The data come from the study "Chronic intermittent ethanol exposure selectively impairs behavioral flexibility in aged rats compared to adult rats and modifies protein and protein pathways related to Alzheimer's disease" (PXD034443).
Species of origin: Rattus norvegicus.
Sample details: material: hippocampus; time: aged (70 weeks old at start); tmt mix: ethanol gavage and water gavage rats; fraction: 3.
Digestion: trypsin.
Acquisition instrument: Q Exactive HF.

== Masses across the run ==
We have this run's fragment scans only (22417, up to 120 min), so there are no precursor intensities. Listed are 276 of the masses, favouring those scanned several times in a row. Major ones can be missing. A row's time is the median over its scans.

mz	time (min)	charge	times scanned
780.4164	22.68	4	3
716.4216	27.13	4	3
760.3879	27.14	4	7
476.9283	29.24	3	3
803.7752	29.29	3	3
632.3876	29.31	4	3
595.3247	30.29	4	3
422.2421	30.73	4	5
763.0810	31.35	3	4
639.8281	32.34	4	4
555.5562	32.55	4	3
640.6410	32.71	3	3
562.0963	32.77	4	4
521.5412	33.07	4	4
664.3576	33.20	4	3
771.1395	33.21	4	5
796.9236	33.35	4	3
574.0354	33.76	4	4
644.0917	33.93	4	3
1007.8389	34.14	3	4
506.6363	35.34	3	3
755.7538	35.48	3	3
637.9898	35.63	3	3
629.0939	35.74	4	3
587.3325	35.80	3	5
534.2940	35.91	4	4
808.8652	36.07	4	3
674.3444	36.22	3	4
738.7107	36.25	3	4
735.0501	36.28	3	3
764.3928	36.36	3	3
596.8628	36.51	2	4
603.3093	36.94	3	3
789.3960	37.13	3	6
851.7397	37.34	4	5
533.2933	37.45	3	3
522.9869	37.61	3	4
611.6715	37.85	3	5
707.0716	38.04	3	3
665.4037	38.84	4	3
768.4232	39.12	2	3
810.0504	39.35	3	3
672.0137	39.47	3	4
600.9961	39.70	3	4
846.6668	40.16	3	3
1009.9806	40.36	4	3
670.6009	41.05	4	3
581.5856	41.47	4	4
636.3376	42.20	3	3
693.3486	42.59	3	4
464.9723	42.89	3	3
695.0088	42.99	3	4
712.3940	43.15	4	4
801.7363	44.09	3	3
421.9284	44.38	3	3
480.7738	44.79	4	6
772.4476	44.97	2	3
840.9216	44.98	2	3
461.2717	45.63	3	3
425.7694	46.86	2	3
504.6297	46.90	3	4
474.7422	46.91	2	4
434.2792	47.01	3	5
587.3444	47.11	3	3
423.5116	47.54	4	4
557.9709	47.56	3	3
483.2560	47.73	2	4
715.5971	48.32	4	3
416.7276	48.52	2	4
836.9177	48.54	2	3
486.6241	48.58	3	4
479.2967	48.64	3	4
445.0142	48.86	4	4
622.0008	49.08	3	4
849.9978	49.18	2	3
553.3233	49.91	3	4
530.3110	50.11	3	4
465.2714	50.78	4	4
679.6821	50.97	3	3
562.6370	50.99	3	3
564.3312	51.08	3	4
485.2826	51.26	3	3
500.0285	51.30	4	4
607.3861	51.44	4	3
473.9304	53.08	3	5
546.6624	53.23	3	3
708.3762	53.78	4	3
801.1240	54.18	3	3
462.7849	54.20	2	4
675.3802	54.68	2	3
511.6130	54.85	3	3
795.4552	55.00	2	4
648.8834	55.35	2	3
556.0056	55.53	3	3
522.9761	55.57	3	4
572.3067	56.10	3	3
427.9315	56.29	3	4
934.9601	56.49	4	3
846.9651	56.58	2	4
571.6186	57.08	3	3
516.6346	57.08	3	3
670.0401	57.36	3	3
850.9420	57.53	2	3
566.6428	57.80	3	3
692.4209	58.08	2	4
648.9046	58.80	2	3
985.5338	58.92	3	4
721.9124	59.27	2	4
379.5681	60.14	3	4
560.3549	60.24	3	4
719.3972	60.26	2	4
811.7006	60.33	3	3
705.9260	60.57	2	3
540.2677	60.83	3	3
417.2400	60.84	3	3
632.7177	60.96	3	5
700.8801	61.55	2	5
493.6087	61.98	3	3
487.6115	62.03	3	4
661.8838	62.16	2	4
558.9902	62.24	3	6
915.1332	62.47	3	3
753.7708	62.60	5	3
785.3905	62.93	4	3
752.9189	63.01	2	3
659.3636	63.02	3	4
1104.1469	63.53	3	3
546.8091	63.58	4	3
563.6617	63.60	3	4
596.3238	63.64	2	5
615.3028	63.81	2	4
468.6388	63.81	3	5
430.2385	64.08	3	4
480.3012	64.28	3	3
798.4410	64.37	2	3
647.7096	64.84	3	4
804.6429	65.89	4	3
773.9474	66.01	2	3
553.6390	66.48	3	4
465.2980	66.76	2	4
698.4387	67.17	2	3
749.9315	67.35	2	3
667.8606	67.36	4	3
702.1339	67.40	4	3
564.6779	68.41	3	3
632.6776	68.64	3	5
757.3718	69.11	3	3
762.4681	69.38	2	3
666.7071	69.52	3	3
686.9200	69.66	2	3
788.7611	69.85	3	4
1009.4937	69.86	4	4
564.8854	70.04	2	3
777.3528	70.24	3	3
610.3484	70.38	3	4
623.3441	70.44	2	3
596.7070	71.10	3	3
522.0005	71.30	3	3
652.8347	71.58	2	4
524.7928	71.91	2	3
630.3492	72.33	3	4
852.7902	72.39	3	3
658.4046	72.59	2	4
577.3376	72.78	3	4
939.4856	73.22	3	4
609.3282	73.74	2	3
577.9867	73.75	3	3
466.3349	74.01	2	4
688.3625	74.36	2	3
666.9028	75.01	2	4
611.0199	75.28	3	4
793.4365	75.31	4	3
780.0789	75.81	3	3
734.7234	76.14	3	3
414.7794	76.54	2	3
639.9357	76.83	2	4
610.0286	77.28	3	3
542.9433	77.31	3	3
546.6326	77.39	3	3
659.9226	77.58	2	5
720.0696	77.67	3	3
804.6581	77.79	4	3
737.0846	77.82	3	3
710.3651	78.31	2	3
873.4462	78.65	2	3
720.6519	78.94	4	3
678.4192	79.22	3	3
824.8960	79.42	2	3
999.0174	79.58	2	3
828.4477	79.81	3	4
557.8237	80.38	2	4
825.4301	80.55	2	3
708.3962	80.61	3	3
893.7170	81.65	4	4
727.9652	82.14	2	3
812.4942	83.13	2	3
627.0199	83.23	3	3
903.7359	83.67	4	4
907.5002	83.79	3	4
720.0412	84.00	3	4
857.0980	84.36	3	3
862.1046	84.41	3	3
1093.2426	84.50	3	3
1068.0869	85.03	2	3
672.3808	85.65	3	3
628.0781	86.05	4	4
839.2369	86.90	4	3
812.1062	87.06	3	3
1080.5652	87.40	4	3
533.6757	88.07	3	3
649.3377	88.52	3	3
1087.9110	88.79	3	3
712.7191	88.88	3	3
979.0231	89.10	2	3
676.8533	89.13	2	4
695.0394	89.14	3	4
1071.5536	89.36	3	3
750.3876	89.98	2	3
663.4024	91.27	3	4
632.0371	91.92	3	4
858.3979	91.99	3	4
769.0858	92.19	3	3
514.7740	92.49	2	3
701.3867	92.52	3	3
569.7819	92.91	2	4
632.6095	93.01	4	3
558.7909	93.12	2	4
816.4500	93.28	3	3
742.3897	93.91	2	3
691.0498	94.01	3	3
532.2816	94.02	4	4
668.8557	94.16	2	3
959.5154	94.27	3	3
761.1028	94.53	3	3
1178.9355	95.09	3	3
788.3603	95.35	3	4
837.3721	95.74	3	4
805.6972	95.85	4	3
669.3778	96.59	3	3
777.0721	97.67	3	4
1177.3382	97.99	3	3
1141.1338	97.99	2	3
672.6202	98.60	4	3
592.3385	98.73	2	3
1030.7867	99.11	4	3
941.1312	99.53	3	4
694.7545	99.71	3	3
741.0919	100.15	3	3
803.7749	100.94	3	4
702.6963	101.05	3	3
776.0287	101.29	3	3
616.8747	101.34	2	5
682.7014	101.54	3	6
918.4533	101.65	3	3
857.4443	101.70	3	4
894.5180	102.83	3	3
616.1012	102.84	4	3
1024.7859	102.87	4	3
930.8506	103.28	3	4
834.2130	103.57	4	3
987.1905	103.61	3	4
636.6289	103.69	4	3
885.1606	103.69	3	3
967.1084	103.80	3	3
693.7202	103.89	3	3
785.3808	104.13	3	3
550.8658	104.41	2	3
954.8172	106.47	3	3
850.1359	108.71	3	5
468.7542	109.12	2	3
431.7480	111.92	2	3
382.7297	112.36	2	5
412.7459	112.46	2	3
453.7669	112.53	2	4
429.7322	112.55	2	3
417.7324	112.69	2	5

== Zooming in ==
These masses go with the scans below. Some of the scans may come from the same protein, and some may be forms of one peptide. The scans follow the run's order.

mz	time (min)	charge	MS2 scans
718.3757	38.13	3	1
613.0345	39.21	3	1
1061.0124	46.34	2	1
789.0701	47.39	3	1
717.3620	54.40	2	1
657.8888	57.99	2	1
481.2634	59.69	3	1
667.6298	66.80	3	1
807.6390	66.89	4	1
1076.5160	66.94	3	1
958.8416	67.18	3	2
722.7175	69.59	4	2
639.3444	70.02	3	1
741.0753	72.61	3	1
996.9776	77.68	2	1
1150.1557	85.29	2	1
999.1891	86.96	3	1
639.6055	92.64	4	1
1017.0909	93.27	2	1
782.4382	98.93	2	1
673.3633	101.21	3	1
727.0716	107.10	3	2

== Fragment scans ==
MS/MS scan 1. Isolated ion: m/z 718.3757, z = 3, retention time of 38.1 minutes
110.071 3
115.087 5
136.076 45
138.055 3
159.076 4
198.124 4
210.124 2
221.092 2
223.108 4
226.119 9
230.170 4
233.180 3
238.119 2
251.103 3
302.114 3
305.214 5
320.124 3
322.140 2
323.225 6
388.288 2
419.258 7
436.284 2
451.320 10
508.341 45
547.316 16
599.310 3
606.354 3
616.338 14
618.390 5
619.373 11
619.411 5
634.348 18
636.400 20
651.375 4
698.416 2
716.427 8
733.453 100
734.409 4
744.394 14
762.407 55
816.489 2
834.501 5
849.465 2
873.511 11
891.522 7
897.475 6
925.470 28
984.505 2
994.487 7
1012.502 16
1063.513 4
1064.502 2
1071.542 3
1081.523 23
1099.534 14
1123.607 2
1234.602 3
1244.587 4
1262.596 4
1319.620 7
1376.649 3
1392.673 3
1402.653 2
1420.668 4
Ions assigned: y4 at 733.453, b4 at 762.407, Imm-Y at 136.076, y2 at 508.341, b5 at 925.470, b7-18 at 1081.523, y3 at 636.400, b3 at 634.348, b2 at 547.316, b6 at 1012.502, b4-18 at 744.394, b7 at 1099.534, b3-18 at 616.338, y3-17 at 619.373, y6-18 at 873.511, y1 at 451.320, internal PQ at 226.119, y4-17 at 716.427, y6 at 891.522, b1 at 419.258, b6-18 at 994.487, b9 at 1319.620, a5 at 897.475, y3-18 at 618.390, y5 at 834.501, whole tag at 305.214, b8 at 1262.596, internal YS-28 at 223.108, b10 at 1420.668, a4 at 734.409, b8-18 at 1244.587, internal GT at 159.076, internal PQ-28 at 198.124, internal YS at 251.103, a8 at 1234.602, a10 at 1392.673, a3 at 606.354, a7 at 1071.542, internal YG at 221.092, y5-18 at 816.489, a6 at 984.505, y8-18 at 1123.607, b10-18 at 1402.653, internal YGT at 322.140
Possible peptides: {"(+304.21)-NQSQYSSYGTPQGK(+304.21)": 0.99}

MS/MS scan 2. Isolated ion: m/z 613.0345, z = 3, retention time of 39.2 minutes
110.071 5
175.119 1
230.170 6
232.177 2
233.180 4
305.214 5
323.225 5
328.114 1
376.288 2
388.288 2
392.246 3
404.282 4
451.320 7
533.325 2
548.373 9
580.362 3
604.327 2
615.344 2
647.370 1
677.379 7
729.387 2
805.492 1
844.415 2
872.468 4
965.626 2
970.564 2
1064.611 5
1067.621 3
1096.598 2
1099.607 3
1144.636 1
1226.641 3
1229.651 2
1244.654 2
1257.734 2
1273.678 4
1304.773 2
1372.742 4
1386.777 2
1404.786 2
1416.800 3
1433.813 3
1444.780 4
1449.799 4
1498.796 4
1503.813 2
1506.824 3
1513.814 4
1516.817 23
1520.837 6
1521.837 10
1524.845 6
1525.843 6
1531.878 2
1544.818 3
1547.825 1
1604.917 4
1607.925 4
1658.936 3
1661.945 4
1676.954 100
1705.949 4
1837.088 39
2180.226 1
Ions assigned: precursor at 1837.088, y1 at 451.320, whole tag at 305.214, b1 at 404.282, y4 at 872.468, y6 at 1433.813, y2 at 580.362, b2 at 533.325, b6 at 1386.777, b5 at 1257.734, b3 at 965.626, y5 at 1304.773, a1 at 376.288
Possible peptides: {"(+304.21)-VEK(+304.21)YEEK(+304.21)": 0.90}

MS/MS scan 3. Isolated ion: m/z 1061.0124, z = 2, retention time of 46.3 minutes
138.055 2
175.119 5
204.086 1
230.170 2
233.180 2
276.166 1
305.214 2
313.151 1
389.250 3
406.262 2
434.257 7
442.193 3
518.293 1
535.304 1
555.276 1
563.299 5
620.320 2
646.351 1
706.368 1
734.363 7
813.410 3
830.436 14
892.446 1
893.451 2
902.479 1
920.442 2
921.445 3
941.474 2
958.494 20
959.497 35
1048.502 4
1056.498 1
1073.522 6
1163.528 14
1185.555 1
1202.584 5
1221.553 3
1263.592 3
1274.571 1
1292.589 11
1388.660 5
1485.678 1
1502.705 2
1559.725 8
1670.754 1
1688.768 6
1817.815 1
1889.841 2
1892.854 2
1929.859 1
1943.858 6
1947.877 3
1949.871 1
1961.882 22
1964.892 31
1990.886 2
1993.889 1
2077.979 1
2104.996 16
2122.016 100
Ions assigned: y9 at 958.494, b7 at 1163.528, y7 at 830.436, b1 at 434.257, b4 at 734.363, y10 at 1073.522, b2 at 563.299, y1 at 175.119, b6 at 1048.502, y7-17 at 813.410, y3 at 389.250, internal PSQE at 442.193, whole tag at 305.214, b5 at 920.442, y9-17 at 941.474, b3 at 620.320, a1 at 406.262, y2 at 276.166, a2 at 535.304, internal PSQEI at 555.276, y10-17 at 1056.498, a4 at 706.368, a5 at 892.446, y4 at 518.293, b9-17 at 1274.571, y5 at 646.351, internal PSQ at 313.151
Possible peptides: {"(+304.21)-EEGNWQDGAPSQEITR": 0.99}

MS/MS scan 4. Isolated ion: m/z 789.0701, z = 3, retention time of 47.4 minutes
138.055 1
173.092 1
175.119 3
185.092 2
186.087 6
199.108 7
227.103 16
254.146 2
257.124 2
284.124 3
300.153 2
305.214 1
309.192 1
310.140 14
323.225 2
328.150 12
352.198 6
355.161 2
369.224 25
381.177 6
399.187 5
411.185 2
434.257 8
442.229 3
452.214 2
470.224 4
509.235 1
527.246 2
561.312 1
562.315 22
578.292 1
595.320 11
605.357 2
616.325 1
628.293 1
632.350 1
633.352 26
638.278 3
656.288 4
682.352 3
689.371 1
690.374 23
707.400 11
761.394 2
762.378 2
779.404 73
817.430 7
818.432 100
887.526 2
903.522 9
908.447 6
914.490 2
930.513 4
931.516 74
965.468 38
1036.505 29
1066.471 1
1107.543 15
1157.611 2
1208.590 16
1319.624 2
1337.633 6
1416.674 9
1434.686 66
Ions assigned: b5 at 818.432, b6 at 931.516, y7 at 779.404, y14 at 1434.686, y9 at 965.468, y10 at 1036.505, b3 at 633.352, y3 at 369.224, b4 at 690.374, b2 at 562.315, y12 at 1208.590, internal PE at 227.103, y11 at 1107.543, internal PET-18 at 310.140, internal PET at 328.150, y5 at 595.320, a6 at 903.522, y14-18 at 1416.674, b1 at 434.257, internal PE-28 at 199.108, y8 at 908.447, y3-17 at 352.198, internal GQ at 186.087, y13 at 1337.633, internal PETA at 399.187, internal PETAA at 470.224, y1 at 175.119, internal GEP at 284.124, y6 at 682.352, internal EPSP at 411.185, internal AGEP at 355.161, b6-17 at 914.490, y7-17 at 762.378, internal PS at 185.092, b8 at 1157.611, internal PETAAG at 527.246, y7-18 at 761.394, y13-18 at 1319.624, internal QAG at 257.124, a3 at 605.357, whole tag at 305.214, internal TA at 173.092, y5-17 at 578.292, b3-17 at 616.325
Possible peptides: {"(+304.21)-EQAGQIPETAAGEPSPEPPR": 0.99}

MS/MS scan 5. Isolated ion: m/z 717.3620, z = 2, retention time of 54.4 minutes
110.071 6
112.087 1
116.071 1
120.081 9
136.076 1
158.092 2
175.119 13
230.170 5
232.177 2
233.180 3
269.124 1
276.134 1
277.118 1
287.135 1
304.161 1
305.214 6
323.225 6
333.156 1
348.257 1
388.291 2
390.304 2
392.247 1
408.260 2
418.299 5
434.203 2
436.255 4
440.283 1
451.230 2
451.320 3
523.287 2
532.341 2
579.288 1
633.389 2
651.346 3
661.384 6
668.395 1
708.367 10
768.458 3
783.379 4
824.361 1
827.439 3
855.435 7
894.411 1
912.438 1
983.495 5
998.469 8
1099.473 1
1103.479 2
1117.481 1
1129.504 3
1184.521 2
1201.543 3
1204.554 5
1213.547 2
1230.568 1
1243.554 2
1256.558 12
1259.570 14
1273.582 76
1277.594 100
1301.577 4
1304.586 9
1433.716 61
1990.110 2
Ions assigned: precursor at 1433.716, y1 at 175.119, b4 at 708.367, Imm-F at 120.081, y8 at 998.469, b5 at 855.435, whole tag at 305.214, b6 at 983.495, b1 at 436.255, y6 at 783.379, b3 at 651.346, a5 at 827.439, b2 at 523.287, y3-17 at 434.203, a1 at 408.260, y1-17 at 158.092, y3 at 451.230, y2-17 at 287.135, Imm-R-17 at 112.087, y7-17 at 894.411, y2 at 304.161, y4 at 579.288
Possible peptides: {"(+304.21)-MSQGFQFER": 0.99}

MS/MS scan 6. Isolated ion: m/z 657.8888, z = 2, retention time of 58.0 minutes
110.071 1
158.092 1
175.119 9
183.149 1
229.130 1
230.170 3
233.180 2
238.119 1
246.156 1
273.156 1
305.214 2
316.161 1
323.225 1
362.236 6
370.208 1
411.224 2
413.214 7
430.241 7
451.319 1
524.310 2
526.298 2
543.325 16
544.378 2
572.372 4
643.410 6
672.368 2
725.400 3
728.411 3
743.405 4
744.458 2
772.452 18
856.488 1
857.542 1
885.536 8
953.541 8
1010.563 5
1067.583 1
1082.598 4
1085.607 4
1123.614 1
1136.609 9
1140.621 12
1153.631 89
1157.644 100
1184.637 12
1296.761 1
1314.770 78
Ions assigned: precursor at 1314.770, b5 at 772.452, y5 at 543.325, y1 at 175.119, y9 at 953.541, b6 at 885.536, y4-17 at 413.214, y4 at 430.241, b4 at 643.410, b1 at 362.236, b3 at 572.372, y7 at 743.405, y7-18 at 725.400, y6 at 672.368, whole tag at 305.214, internal PLAE at 411.224, a5 at 744.458, a3 at 544.378, y5-17 at 526.298, internal PLAEL at 524.310, a6 at 857.542, y2-17 at 229.130, y1-17 at 158.092, y2 at 246.156, y8 at 856.488, y3-17 at 316.161
Possible peptides: {"(+304.21)-GPLAELPSAR": 0.99}

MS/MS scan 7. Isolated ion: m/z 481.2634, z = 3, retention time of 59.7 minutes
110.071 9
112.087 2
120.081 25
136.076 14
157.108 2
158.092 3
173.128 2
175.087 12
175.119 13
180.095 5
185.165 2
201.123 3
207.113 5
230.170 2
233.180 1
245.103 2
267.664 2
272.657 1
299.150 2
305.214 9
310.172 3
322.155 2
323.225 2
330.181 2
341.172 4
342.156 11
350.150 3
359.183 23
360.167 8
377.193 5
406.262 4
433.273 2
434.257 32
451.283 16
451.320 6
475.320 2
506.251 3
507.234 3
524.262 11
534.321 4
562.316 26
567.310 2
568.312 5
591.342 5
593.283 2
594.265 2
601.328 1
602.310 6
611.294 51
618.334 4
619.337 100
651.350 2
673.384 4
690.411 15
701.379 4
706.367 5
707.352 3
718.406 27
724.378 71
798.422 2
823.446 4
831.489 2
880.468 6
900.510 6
Ions assigned: b3 at 619.337, y5 at 724.378, y4 at 611.294, b1 at 434.257, b4 at 718.406, b2 at 562.316, Imm-F at 120.081, y2-18 at 359.183, a4 at 690.411, y1 at 175.119, y3 at 524.262, whole tag at 305.214, y2-17 at 360.167, y7 at 880.468, b6-18 at 900.510, b3-17 at 602.310, y5-18 at 706.367, y2 at 377.193, a3 at 591.342, a1 at 406.262, y6 at 823.446, b4-17 at 701.379, a2 at 534.321, y1-17 at 158.092, y3-18 at 506.251, y3-17 at 507.234, internal LS at 201.123, internal FW(+15.99) at 350.150, y5-17 at 707.352, internal LS-28 at 173.128, y4-17 at 594.265, y4-18 at 593.283, b5 at 831.489, y1-18 at 157.108, Imm-R-17 at 112.087, internal FW(+15.99)-28 at 322.155, b3-18 at 601.328
Possible peptides: {"(+304.21)-EQGVLSFW(+15.99)R": 0.90}

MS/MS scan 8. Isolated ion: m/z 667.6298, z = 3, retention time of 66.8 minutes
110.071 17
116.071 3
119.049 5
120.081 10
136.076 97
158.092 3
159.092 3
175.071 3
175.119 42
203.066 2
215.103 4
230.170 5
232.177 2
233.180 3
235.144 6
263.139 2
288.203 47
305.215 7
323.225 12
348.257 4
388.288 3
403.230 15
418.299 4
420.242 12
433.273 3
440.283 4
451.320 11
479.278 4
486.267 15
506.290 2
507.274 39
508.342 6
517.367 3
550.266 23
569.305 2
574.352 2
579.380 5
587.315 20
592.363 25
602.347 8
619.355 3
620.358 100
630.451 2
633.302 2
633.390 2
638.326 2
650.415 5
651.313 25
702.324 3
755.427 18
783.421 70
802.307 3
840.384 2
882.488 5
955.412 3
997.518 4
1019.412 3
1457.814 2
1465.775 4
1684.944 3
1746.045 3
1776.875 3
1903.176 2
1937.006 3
Ions assigned: b3 at 620.358, Imm-Y at 136.076, b4 at 783.421, y2 at 288.203, y1 at 175.119, b2 at 507.274, a3 at 592.363, y5 at 651.313, y4 at 550.266, y5-64 at 587.315, a4 at 755.427, y4-64 at 486.267, y3 at 403.230, b1 at 420.242, b3-18 at 602.347, whole tag at 305.215, internal YV-28 at 235.144, b5 at 882.488, internal VD at 215.103, a2 at 479.278, b6 at 997.518, y6 at 802.307, internal DS-28 at 175.071, y1-17 at 158.092, internal DS at 203.066, internal YV at 263.139, y5-18 at 633.302
Possible peptides: {"(+304.21)-DSLYVDSDC(+47.98)TM(+15.99)DIR": 0.90}

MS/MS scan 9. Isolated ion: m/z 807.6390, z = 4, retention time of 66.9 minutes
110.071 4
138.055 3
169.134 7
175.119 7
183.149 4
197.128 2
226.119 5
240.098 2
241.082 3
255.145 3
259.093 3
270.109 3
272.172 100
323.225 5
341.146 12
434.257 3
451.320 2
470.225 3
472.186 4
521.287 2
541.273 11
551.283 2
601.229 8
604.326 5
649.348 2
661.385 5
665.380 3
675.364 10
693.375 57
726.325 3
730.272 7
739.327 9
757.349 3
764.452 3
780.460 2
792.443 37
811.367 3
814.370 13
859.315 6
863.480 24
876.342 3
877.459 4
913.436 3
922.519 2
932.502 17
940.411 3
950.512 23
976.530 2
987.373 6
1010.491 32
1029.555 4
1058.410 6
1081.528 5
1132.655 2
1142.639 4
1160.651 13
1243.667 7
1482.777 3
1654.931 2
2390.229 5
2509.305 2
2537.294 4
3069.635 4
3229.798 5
Ions assigned: y2 at 272.172, b4 at 693.375, b5 at 792.443, y10 at 1010.491, b6 at 863.480, b7 at 950.512, b7-18 at 932.502, b9 at 1160.651, y8 at 814.370, internal PQD at 341.146, y5 at 541.273, b4-18 at 675.364, internal PQDME at 601.229, internal PQDMEE at 730.272, internal PV-28 at 169.134, y1 at 175.119, b3-18 at 604.326, internal PQ at 226.119, y11 at 1081.528, internal PQDM at 472.186, b8-18 at 1029.555, b9-18 at 1142.639, b1 at 434.257, y7 at 757.349, internal PGD at 270.109, y9 at 913.436, b12-18 at 1482.777, internal PVGSE at 470.225, y2-17 at 255.145, internal EE at 259.093, internal EE-18 at 241.082, a4 at 665.380, a5 at 764.452, b2 at 521.287, internal PV at 197.128, a7 at 922.519, internal PLPQD at 551.283, a9 at 1132.655
Possible peptides: {"(+304.21)-ESTAVASPLPQDMEEEQAPVGSEPGDPR": 0.99}

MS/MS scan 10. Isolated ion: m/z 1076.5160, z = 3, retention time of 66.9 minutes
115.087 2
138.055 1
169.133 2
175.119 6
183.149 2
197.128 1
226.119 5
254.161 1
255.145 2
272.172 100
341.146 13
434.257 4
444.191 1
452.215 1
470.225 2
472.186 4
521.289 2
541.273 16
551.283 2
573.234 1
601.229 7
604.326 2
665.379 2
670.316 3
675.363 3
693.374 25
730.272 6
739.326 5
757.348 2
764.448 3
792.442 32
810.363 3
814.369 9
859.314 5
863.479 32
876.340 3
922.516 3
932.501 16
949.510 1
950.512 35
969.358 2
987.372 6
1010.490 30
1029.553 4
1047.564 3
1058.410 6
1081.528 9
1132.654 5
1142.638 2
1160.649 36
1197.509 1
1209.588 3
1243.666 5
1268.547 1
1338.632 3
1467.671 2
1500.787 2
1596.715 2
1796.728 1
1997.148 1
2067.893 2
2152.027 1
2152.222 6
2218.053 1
The same neutral mass as scan 9, in a different charge state and at about the same time. Recurring here: that scan's b9, y1, y2, y5, y7, y8, y10 and y11.
Ions assigned: y2 at 272.172, b9 at 1160.649, b7 at 950.512, b5 at 792.442, b6 at 863.479, y10 at 1010.490, b4 at 693.374, b7-18 at 932.501, y5 at 541.273, internal PQD at 341.146, y11 at 1081.528, y8 at 814.369, internal PQDME at 601.229, y1 at 175.119, internal PQDMEE at 730.272, a9 at 1132.654, internal PQ at 226.119, b1 at 434.257, b8-18 at 1029.553, internal PQDM at 472.186, y12 at 1209.588, a5 at 764.448, y13 at 1338.632, a7 at 922.516, b4-18 at 675.363, y6 at 670.316, b8 at 1047.564, internal PV-28 at 169.133, y2-17 at 255.145, internal PVGSE at 470.225, b9-18 at 1142.638, y19 at 2067.893, y14 at 1467.671, y7 at 757.348, a4 at 665.379, b2 at 521.289, b12 at 1500.787, internal PLPQD at 551.283, y15 at 1596.715, b3-18 at 604.326, b18 at 2218.053, y2-18 at 254.161, internal PV at 197.128
Possible peptides: {"(+304.21)-ESTAVASPLPQDMEEEQAPVGSEPGDPR": 0.99}

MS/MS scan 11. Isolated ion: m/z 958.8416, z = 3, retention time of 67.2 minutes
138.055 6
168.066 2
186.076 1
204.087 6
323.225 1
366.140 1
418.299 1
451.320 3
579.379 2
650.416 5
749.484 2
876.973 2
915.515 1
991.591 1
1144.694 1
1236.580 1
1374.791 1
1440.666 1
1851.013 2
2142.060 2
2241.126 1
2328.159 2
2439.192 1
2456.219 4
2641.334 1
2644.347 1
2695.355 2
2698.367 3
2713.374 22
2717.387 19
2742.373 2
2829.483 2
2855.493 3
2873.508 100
Ions assigned: y17^2 at 876.973, y11 at 1144.694, y23-18 at 2439.192, y9-17 at 915.515, b1 at 418.299
Possible peptides: {"(+304.21)-LQSVC(+57.02)TEGSYTAEVLGPPRPVPGR": 0.60}

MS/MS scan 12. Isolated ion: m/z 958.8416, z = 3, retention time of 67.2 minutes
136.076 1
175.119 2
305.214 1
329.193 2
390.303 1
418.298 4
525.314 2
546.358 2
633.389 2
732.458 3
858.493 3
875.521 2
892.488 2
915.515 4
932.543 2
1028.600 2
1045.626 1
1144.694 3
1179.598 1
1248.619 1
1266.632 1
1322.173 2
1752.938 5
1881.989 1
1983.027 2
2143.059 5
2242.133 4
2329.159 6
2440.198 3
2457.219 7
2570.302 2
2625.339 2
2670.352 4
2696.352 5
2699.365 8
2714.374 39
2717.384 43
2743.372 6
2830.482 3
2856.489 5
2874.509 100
Ions assigned: precursor at 2874.509, y23 at 2457.219, y22 at 2329.159, y17 at 1752.938, y20 at 2143.059, y9-17 at 915.515, y21 at 2242.133, b1 at 418.298, y23-17 at 2440.198, y11 at 1144.694, b4 at 732.458, y8-17 at 858.493, y10-17 at 1028.600, y5 at 525.314, y9 at 932.543, b2 at 546.358, y19 at 1983.027, b3 at 633.389, y8 at 875.521, b5 at 892.488, y1 at 175.119, y3 at 329.193, b9 at 1266.632, y10 at 1045.626, a1 at 390.303, whole tag at 305.214, b8 at 1179.598, Imm-Y at 136.076, y18 at 1881.989, b9-18 at 1248.619
Possible peptides: {"(+304.21)-LQSVC(+57.02)TEGSYTAEVLGPPRPVPGR": 0.99}

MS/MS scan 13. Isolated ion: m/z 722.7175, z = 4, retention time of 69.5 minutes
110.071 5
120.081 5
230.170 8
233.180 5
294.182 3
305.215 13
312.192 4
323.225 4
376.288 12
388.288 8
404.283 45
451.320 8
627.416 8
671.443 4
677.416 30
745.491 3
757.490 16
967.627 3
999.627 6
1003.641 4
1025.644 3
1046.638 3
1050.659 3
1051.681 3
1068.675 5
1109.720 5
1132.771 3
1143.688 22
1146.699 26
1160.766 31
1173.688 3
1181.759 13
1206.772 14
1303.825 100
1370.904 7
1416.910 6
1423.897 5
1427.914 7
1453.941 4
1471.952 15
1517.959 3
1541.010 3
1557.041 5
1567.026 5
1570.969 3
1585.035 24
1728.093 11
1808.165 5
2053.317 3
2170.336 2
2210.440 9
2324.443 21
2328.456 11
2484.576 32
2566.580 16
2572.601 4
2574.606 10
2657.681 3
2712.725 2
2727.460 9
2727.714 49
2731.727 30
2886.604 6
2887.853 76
Ions assigned: y6 at 1303.825, precursor at 2887.853, b1 at 404.283, y15 at 2484.576, b6 at 1160.766, y3 at 677.416, b10 at 1585.035, internal PGLGK(+304.21) at 757.490, b9 at 1471.952, y5 at 1206.772, whole tag at 305.215, a1 at 376.288, y10 at 1728.093, y1 at 451.320, internal PPK(+304.21) at 627.416, b8 at 1370.904, y7 at 1416.910, y4 at 1109.720, b10-18 at 1567.026, a10 at 1557.041, b9-18 at 1453.941, b4 at 671.443, internal PLT at 312.192, a6 at 1132.771, y8 at 1517.959, internal PLT-18 at 294.182
Possible peptides: {"(+304.21)-VPGLGK(+304.21)PLTLPPK(+304.21)PEK(+304.21)": 0.99}

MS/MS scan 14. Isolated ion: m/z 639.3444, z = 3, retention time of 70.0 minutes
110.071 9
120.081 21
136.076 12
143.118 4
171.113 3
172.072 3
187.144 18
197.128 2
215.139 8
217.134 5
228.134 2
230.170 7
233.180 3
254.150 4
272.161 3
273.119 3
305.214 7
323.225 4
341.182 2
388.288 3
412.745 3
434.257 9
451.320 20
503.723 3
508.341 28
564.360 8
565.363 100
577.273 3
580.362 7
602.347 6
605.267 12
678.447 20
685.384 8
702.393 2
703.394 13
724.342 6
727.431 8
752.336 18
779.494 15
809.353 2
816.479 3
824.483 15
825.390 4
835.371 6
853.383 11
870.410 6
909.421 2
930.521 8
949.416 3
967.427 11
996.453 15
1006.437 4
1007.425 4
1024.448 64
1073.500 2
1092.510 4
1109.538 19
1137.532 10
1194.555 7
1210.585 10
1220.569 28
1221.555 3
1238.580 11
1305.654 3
Ions assigned: y3 at 565.363, b9 at 1024.448, y2 at 508.341, b11-18 at 1220.569, Imm-F at 120.081, y4 at 678.447, y1 at 451.320, a10 at 1109.538, b6 at 752.336, internal LT-28 at 187.144, y5 at 779.494, a9 at 996.453, b5 at 605.267, b7 at 853.383, b11 at 1238.580, b8 at 967.427, b10 at 1137.532, a11 at 1210.585, internal LT at 215.139, whole tag at 305.214, a6 at 724.342, b7-18 at 835.371, internal GL-28 at 143.118, b9-17 at 1007.425, b9-18 at 1006.437, internal GLT-18 at 254.150, a7 at 825.390, b8-18 at 949.416, internal GLT at 272.161, internal GL at 171.113, b11-17 at 1221.555, b9-18^2 at 503.723, internal TNG at 273.119, a5 at 577.273, internal NG at 172.072, internal LGG at 228.134, internal LT-18 at 197.128
Possible peptides: {"DREGFFTNGLTLGGK(+304.21)": 0.99}

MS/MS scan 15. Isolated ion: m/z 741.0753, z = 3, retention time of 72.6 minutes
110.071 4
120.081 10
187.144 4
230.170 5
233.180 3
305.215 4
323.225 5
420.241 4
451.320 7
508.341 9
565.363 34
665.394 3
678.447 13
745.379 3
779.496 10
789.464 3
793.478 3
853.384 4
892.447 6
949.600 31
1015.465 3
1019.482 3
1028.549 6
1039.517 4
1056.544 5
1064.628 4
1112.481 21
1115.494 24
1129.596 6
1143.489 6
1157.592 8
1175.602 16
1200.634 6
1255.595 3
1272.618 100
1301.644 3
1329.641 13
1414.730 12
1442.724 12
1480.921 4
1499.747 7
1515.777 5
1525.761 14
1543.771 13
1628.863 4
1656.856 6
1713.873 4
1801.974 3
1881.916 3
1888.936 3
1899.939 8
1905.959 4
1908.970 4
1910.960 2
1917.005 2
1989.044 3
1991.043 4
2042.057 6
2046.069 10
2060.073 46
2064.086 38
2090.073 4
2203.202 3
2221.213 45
Compared with scan 14, this peptide measures about 305.19 Da heavier. The peaks in common include scan 14's y1, y2, y3, y4 and y5. Moved by the same mass: scan 14's b8 to 1272.618, b9 to 1329.641, b10 to 1442.724, b11 to 1543.771.
Ions assigned: b8 at 1272.618, precursor at 2221.213, y3 at 565.363, y7 at 949.600, b11-18 at 1525.761, y4 at 678.447, b9 at 1329.641, b11 at 1543.771, a10 at 1414.730, b10 at 1442.724, y5 at 779.496, Imm-F at 120.081, y2 at 508.341, b7 at 1157.592, y1 at 451.320, b5-17 at 892.447, b12 at 1656.856, a6 at 1028.549, a7 at 1129.596, a11 at 1515.777, b6 at 1056.544, y13-17 at 1628.863, y8 at 1064.628, b1 at 420.241, b6-17 at 1039.517, b13 at 1713.873, whole tag at 305.215, y14 at 1801.974, b4-17 at 745.379, a9 at 1301.644, b8-17 at 1255.595
Possible peptides: {"(+304.21)-DREGFFTN(+0.98)GLTLGGK(+304.21)": 0.99}

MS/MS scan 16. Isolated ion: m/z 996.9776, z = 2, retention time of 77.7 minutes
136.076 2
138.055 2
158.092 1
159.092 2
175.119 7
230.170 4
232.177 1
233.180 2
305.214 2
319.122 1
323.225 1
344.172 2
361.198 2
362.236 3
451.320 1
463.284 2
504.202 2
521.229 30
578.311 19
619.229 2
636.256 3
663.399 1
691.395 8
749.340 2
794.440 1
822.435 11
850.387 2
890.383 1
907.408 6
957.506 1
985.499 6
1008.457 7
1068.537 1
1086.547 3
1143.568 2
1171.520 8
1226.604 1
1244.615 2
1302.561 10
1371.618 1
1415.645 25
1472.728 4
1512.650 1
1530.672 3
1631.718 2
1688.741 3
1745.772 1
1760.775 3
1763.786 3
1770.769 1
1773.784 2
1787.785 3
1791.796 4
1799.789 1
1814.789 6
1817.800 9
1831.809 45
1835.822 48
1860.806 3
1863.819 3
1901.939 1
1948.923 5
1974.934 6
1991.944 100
Ions assigned: y3 at 521.229, y11 at 1415.645, b3 at 578.311, b5 at 822.435, y10 at 1302.561, b4 at 691.395, y9 at 1171.520, y8 at 1008.457, y1 at 175.119, b6 at 985.499, y7 at 907.408, b11 at 1472.728, y12 at 1530.672, y4 at 636.256, b1 at 362.236, b7 at 1086.547, whole tag at 305.214, y3-17 at 504.202, y13 at 1631.718, y2-17 at 344.172, y2 at 361.198, b9 at 1244.615, Imm-W at 159.092, y5 at 749.340, b2 at 463.284, y4-17 at 619.229, b8 at 1143.568, y6 at 850.387, Imm-Y at 136.076, a4 at 663.399, y1-17 at 158.092, b7-18 at 1068.537, y7-17 at 890.383, a6 at 957.506, y12-18 at 1512.650, a5 at 794.440, b9-18 at 1226.604
Possible peptides: {"(+304.21)-GTDIMYTGTLDC(+57.02)WR": 0.99}

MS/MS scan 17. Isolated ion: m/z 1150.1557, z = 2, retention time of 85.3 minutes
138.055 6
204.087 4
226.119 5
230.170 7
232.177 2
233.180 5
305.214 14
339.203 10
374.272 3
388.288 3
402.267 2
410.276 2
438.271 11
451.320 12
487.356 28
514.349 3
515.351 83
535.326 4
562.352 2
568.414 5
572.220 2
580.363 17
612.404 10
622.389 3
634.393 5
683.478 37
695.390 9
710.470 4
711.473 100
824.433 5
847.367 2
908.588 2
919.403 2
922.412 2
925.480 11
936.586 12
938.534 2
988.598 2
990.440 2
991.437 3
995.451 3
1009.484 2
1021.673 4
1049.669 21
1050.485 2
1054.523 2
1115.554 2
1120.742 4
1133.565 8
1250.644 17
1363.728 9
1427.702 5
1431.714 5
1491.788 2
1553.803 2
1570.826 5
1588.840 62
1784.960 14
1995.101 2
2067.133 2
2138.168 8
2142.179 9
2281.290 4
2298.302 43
Ions assigned: none made
Possible peptides: not identified

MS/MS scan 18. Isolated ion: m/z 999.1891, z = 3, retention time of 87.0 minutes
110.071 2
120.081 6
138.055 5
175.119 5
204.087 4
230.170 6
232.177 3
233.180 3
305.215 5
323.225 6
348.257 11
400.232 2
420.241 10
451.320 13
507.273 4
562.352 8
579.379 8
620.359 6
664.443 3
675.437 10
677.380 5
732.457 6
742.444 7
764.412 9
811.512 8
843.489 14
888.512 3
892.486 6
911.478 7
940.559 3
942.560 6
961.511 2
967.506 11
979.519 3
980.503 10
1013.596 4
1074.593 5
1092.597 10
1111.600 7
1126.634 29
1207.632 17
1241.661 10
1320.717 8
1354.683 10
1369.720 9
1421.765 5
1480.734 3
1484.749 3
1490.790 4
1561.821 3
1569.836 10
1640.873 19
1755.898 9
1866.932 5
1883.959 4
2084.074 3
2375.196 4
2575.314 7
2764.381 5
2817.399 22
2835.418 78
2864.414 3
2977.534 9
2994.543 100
Ions assigned: precursor at 2994.543, y6 at 1126.634, y11 at 1640.873, y7 at 1241.661, b7-18 at 980.503, y10 at 1569.836, b10 at 1354.683, b1 at 420.241, b5 at 764.412, y8 at 1369.720, y12 at 1755.898, y4 at 811.512, b8 at 1111.600, b6 at 911.478, y20 at 2575.314, Imm-F at 120.081, b3 at 620.359, y1 at 175.119, whole tag at 305.215, y13-17 at 1866.932, b4 at 677.380, y18 at 2375.196, b2 at 507.273, y13 at 1883.959, y15 at 2084.074, y5 at 940.559, y3 at 664.443
Possible peptides: {"(+304.21)-DSLGSFSIQDASLQDWEFGK(+304.21)R as its M+1 isotope": 0.99}

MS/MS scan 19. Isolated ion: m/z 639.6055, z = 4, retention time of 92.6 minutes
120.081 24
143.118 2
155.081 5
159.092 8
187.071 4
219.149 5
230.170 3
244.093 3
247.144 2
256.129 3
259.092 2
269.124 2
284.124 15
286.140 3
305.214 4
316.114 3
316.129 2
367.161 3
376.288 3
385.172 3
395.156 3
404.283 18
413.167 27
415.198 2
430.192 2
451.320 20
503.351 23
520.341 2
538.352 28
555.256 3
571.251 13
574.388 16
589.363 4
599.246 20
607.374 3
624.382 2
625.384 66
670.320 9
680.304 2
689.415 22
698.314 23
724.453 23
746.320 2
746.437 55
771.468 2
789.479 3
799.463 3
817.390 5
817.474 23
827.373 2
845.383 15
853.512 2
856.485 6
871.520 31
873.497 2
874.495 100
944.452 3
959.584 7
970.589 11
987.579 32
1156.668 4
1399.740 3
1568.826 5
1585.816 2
Ions assigned: b7 at 874.495, y3 at 625.384, b5 at 746.437, b8 at 987.579, y5 at 871.520, y2 at 538.352, internal PGEE at 413.167, Imm-F at 120.081, y4 at 724.453, b2 at 503.351, b6 at 817.474, internal PGEEWV at 698.314, b4 at 689.415, y1 at 451.320, internal PGEEW at 599.246, b1 at 404.283, b3 at 574.388, internal PGE at 284.124, y6 at 970.589, Imm-W at 159.092, a8 at 959.584, b7-18 at 856.485, y11 at 1568.826, internal VF-28 at 219.149, internal PG at 155.081, internal AD at 187.071, whole tag at 305.214, y7 at 1156.668, internal ADG at 244.093, y3-18 at 607.374, a1 at 376.288, a6 at 789.479, internal VAD at 286.140, b12 at 1399.740, internal GEE at 316.114, b6-18 at 799.463, internal EW at 316.129, internal VF at 247.144, y5-18 at 853.512, y2-18 at 520.341, internal EWV at 415.198, b13 at 1585.816, internal EE at 259.092
Possible peptides: {"(+304.21)-VVADGAGLPGEEWVFVSSK(+304.21)": 0.99}

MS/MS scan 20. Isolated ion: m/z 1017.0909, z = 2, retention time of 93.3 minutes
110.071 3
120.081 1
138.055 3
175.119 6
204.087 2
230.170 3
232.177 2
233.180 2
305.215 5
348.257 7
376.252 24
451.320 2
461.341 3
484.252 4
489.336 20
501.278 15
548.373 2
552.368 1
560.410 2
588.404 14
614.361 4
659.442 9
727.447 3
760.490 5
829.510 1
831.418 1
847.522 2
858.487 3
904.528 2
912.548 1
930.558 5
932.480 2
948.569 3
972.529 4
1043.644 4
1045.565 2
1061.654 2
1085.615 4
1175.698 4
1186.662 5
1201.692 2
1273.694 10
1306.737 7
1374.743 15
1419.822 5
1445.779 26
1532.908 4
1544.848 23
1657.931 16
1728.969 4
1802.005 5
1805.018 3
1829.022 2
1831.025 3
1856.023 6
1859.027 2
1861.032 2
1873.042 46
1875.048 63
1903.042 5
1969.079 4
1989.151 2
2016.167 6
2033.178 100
Ions assigned: precursor at 2033.178, y14 at 1445.779, b1 at 376.252, y15 at 1544.848, b2 at 489.336, y16 at 1657.931, y5 at 501.278, y13 at 1374.743, b3 at 588.404, y12 at 1273.694, b4 at 659.442, a1 at 348.257, b10 at 1306.737, y1 at 175.119, whole tag at 305.215, y11 at 1186.662, b7-18 at 930.558, b11 at 1419.822, b5 at 760.490, b8-18 at 1043.644, b12 at 1532.908, y9 at 972.529, y5-17 at 484.252, b9 at 1175.698, y10 at 1085.615, y6 at 614.361, a2 at 461.341, b7 at 948.569, y7 at 727.447, y8 at 858.487, b8 at 1061.654, b6 at 847.522, a3 at 560.410, b6-18 at 829.510
Possible peptides: {"(+304.21)-AIVATSTLNMLIPSAAR": 0.99}

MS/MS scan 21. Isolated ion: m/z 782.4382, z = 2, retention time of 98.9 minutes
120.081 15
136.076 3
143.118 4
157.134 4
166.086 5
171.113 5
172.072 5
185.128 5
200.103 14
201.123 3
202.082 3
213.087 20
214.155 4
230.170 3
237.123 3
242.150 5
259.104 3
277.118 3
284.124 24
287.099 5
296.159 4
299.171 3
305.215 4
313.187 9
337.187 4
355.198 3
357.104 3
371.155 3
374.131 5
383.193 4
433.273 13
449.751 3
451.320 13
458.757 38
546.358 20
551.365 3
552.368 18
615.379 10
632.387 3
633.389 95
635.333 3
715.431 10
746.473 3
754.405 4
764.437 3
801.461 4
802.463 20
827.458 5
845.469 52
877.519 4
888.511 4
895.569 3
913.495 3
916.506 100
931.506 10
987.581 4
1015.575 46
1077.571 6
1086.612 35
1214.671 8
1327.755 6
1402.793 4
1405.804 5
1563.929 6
Ions assigned: b6 at 916.506, b3 at 633.389, b5 at 845.469, b7 at 1015.575, b8 at 1086.612, internal PDA at 284.124, b2 at 546.358, internal PD at 213.087, Imm-F at 120.081, internal AQ at 200.103, b1 at 433.273, b3-18 at 615.379, internal AQL at 313.187, b9 at 1214.671, b10 at 1327.755, internal AV at 171.113, internal LA at 185.128, y1 at 166.086, b5-18 at 827.458, internal QL at 242.150, a7 at 987.581, internal PDAV at 383.193, whole tag at 305.215, internal QL-28 at 214.155, internal LA-28 at 157.134, internal AV-28 at 143.118, a6 at 888.511, y2 at 237.123, internal VAQ at 299.171, internal SPDA at 371.155, internal LS at 201.123
Possible peptides: {"(+304.21)-QLSPDAVAQLAF": 0.99}

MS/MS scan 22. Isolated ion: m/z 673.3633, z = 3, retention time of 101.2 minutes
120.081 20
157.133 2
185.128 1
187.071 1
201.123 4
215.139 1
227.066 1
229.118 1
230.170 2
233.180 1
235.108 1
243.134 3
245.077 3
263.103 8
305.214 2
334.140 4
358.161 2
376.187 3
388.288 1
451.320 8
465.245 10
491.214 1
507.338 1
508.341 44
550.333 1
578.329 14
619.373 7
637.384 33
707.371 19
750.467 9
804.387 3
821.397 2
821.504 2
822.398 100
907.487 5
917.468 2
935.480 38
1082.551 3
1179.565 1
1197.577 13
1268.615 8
Ions assigned: b4 at 822.398, y2 at 508.341, b5 at 935.480, y3 at 637.384, Imm-F at 120.081, b3 at 707.371, b2 at 578.329, b7 at 1197.577, b1 at 465.245, y4 at 750.467, b8 at 1268.615, internal FD at 263.103, y1 at 451.320, y3-18 at 619.373, a5 at 907.487, internal DI-28 at 201.123, internal FDA at 334.140, b6 at 1082.551, internal ED at 245.077, internal DIF at 376.187, b4-18 at 804.387, internal LE at 243.134, internal AL-28 at 157.133, whole tag at 305.214, y5 at 821.504, internal LED at 358.161, b5-18 at 917.468, internal DI at 229.118, internal ED-18 at 227.066, internal LE-28 at 215.139, internal DIFD at 491.214, internal AL at 185.128, internal FD-28 at 235.108, a2 at 550.333, b7-18 at 1179.565, internal DA at 187.071
Possible peptides: {"(+304.21)-C(+57.02)LEDIFDALEGK(+304.21)": 0.99}

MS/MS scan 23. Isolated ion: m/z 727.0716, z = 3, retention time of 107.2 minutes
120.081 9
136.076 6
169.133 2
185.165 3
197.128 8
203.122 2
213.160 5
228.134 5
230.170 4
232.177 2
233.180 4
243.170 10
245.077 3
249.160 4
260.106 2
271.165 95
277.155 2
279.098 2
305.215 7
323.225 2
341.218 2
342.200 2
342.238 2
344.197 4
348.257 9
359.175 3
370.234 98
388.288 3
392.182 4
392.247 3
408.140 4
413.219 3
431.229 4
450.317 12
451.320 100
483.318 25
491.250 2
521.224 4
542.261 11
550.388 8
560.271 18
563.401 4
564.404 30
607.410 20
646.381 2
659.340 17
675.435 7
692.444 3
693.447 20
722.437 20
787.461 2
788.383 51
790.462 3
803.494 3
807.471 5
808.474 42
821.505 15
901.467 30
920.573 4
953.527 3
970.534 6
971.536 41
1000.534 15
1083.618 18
Ions assigned: none made
Possible peptides: unidentified

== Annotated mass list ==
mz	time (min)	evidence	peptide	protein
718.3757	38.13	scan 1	(+304.21)-NQSQYSSYGTPQGK(+304.21)	Ilf3
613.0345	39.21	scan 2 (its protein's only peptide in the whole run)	(+304.21)-VEK(+304.21)YEEK(+304.21)	Bin3 (rests on one peptide)
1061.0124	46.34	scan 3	(+304.21)-EEGNWQDGAPSQEITR	Tnks1bp1
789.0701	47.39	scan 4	(+304.21)-EQAGQIPETAAGEPSPEPPR	Eif4g3
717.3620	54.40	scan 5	(+304.21)-MSQGFQFER	Eif4g3
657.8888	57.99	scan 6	(+304.21)-GPLAELPSAR	Tnks1bp1
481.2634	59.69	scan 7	(+304.21)-EQGVLSFW(+15.99)R	Slc25a5
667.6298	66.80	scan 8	(+304.21)-DSLYVDSDC(+47.98)TM(+15.99)DIR	Pfn2
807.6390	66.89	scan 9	(+304.21)-ESTAVASPLPQDMEEEQAPVGSEPGDPR	Tnks1bp1
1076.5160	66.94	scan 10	(+304.21)-ESTAVASPLPQDMEEEQAPVGSEPGDPR	Tnks1bp1
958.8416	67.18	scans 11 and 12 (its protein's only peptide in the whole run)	(+304.21)-LQSVC(+57.02)TEGSYTAEVLGPPRPVPGR	Elfn1 (rests on one peptide)
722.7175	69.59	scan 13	(+304.21)-VPGLGK(+304.21)PLTLPPK(+304.21)PEK(+304.21)	Tnks1bp1
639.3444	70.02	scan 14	DREGFFTNGLTLGGK(+304.21)	Pfn2
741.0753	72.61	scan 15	(+304.21)-DREGFFTN(+0.98)GLTLGGK(+304.21)	Pfn2
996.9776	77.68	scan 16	(+304.21)-GTDIMYTGTLDC(+57.02)WR	Slc25a5
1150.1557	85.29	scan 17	unknown	-
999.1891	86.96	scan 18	(+304.21)-DSLGSFSIQDASLQDWEFGK(+304.21)R as its M+1 isotope	Tnks1bp1
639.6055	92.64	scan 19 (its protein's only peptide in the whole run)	(+304.21)-VVADGAGLPGEEWVFVSSK(+304.21)	Gfus (rests on one peptide)
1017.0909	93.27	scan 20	(+304.21)-AIVATSTLNMLIPSAAR	Slc17a7
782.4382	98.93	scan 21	(+304.21)-QLSPDAVAQLAF	Cpt2
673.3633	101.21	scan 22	(+304.21)-C(+57.02)LEDIFDALEGK(+304.21)	Cpt2
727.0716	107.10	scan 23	unknown	-

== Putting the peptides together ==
- Scans 3, 6, 9, 10, 13 and 18: 5 peptides of Tankyrase 1 binding protein 1 (Tnks1bp1, D3ZF26). These scans cover residues 8-35, 70-79, 861-881, 1031-1046 and 1668-1683 of its 1705 residues.
- Scans 4 and 5: 2 peptides of Eukaryotic translation initiation factor 4 gamma, 3 (Eif4g3, A0A8I6A378). These scans cover residues 436-455 and 733-741 of its 1769 residues.
- Scans 7 and 16: 2 peptides of ADP/ATP translocase 2 (Slc25a5, Q09073). These scans cover residues 64-72 and 246-259 of its 298 residues.
- Scans 8, 14 and 15: 2 peptides of Profilin-2 (Pfn2, Q9EPC6). These scans cover residues 55-69 and 76-89 of its 140 residues.
- Scans 21 and 22: 2 peptides of Carnitine O-palmitoyltransferase 2, mitochondrial (Cpt2, P18886). These scans cover residues 460-471 and 643-654 of its 658 residues.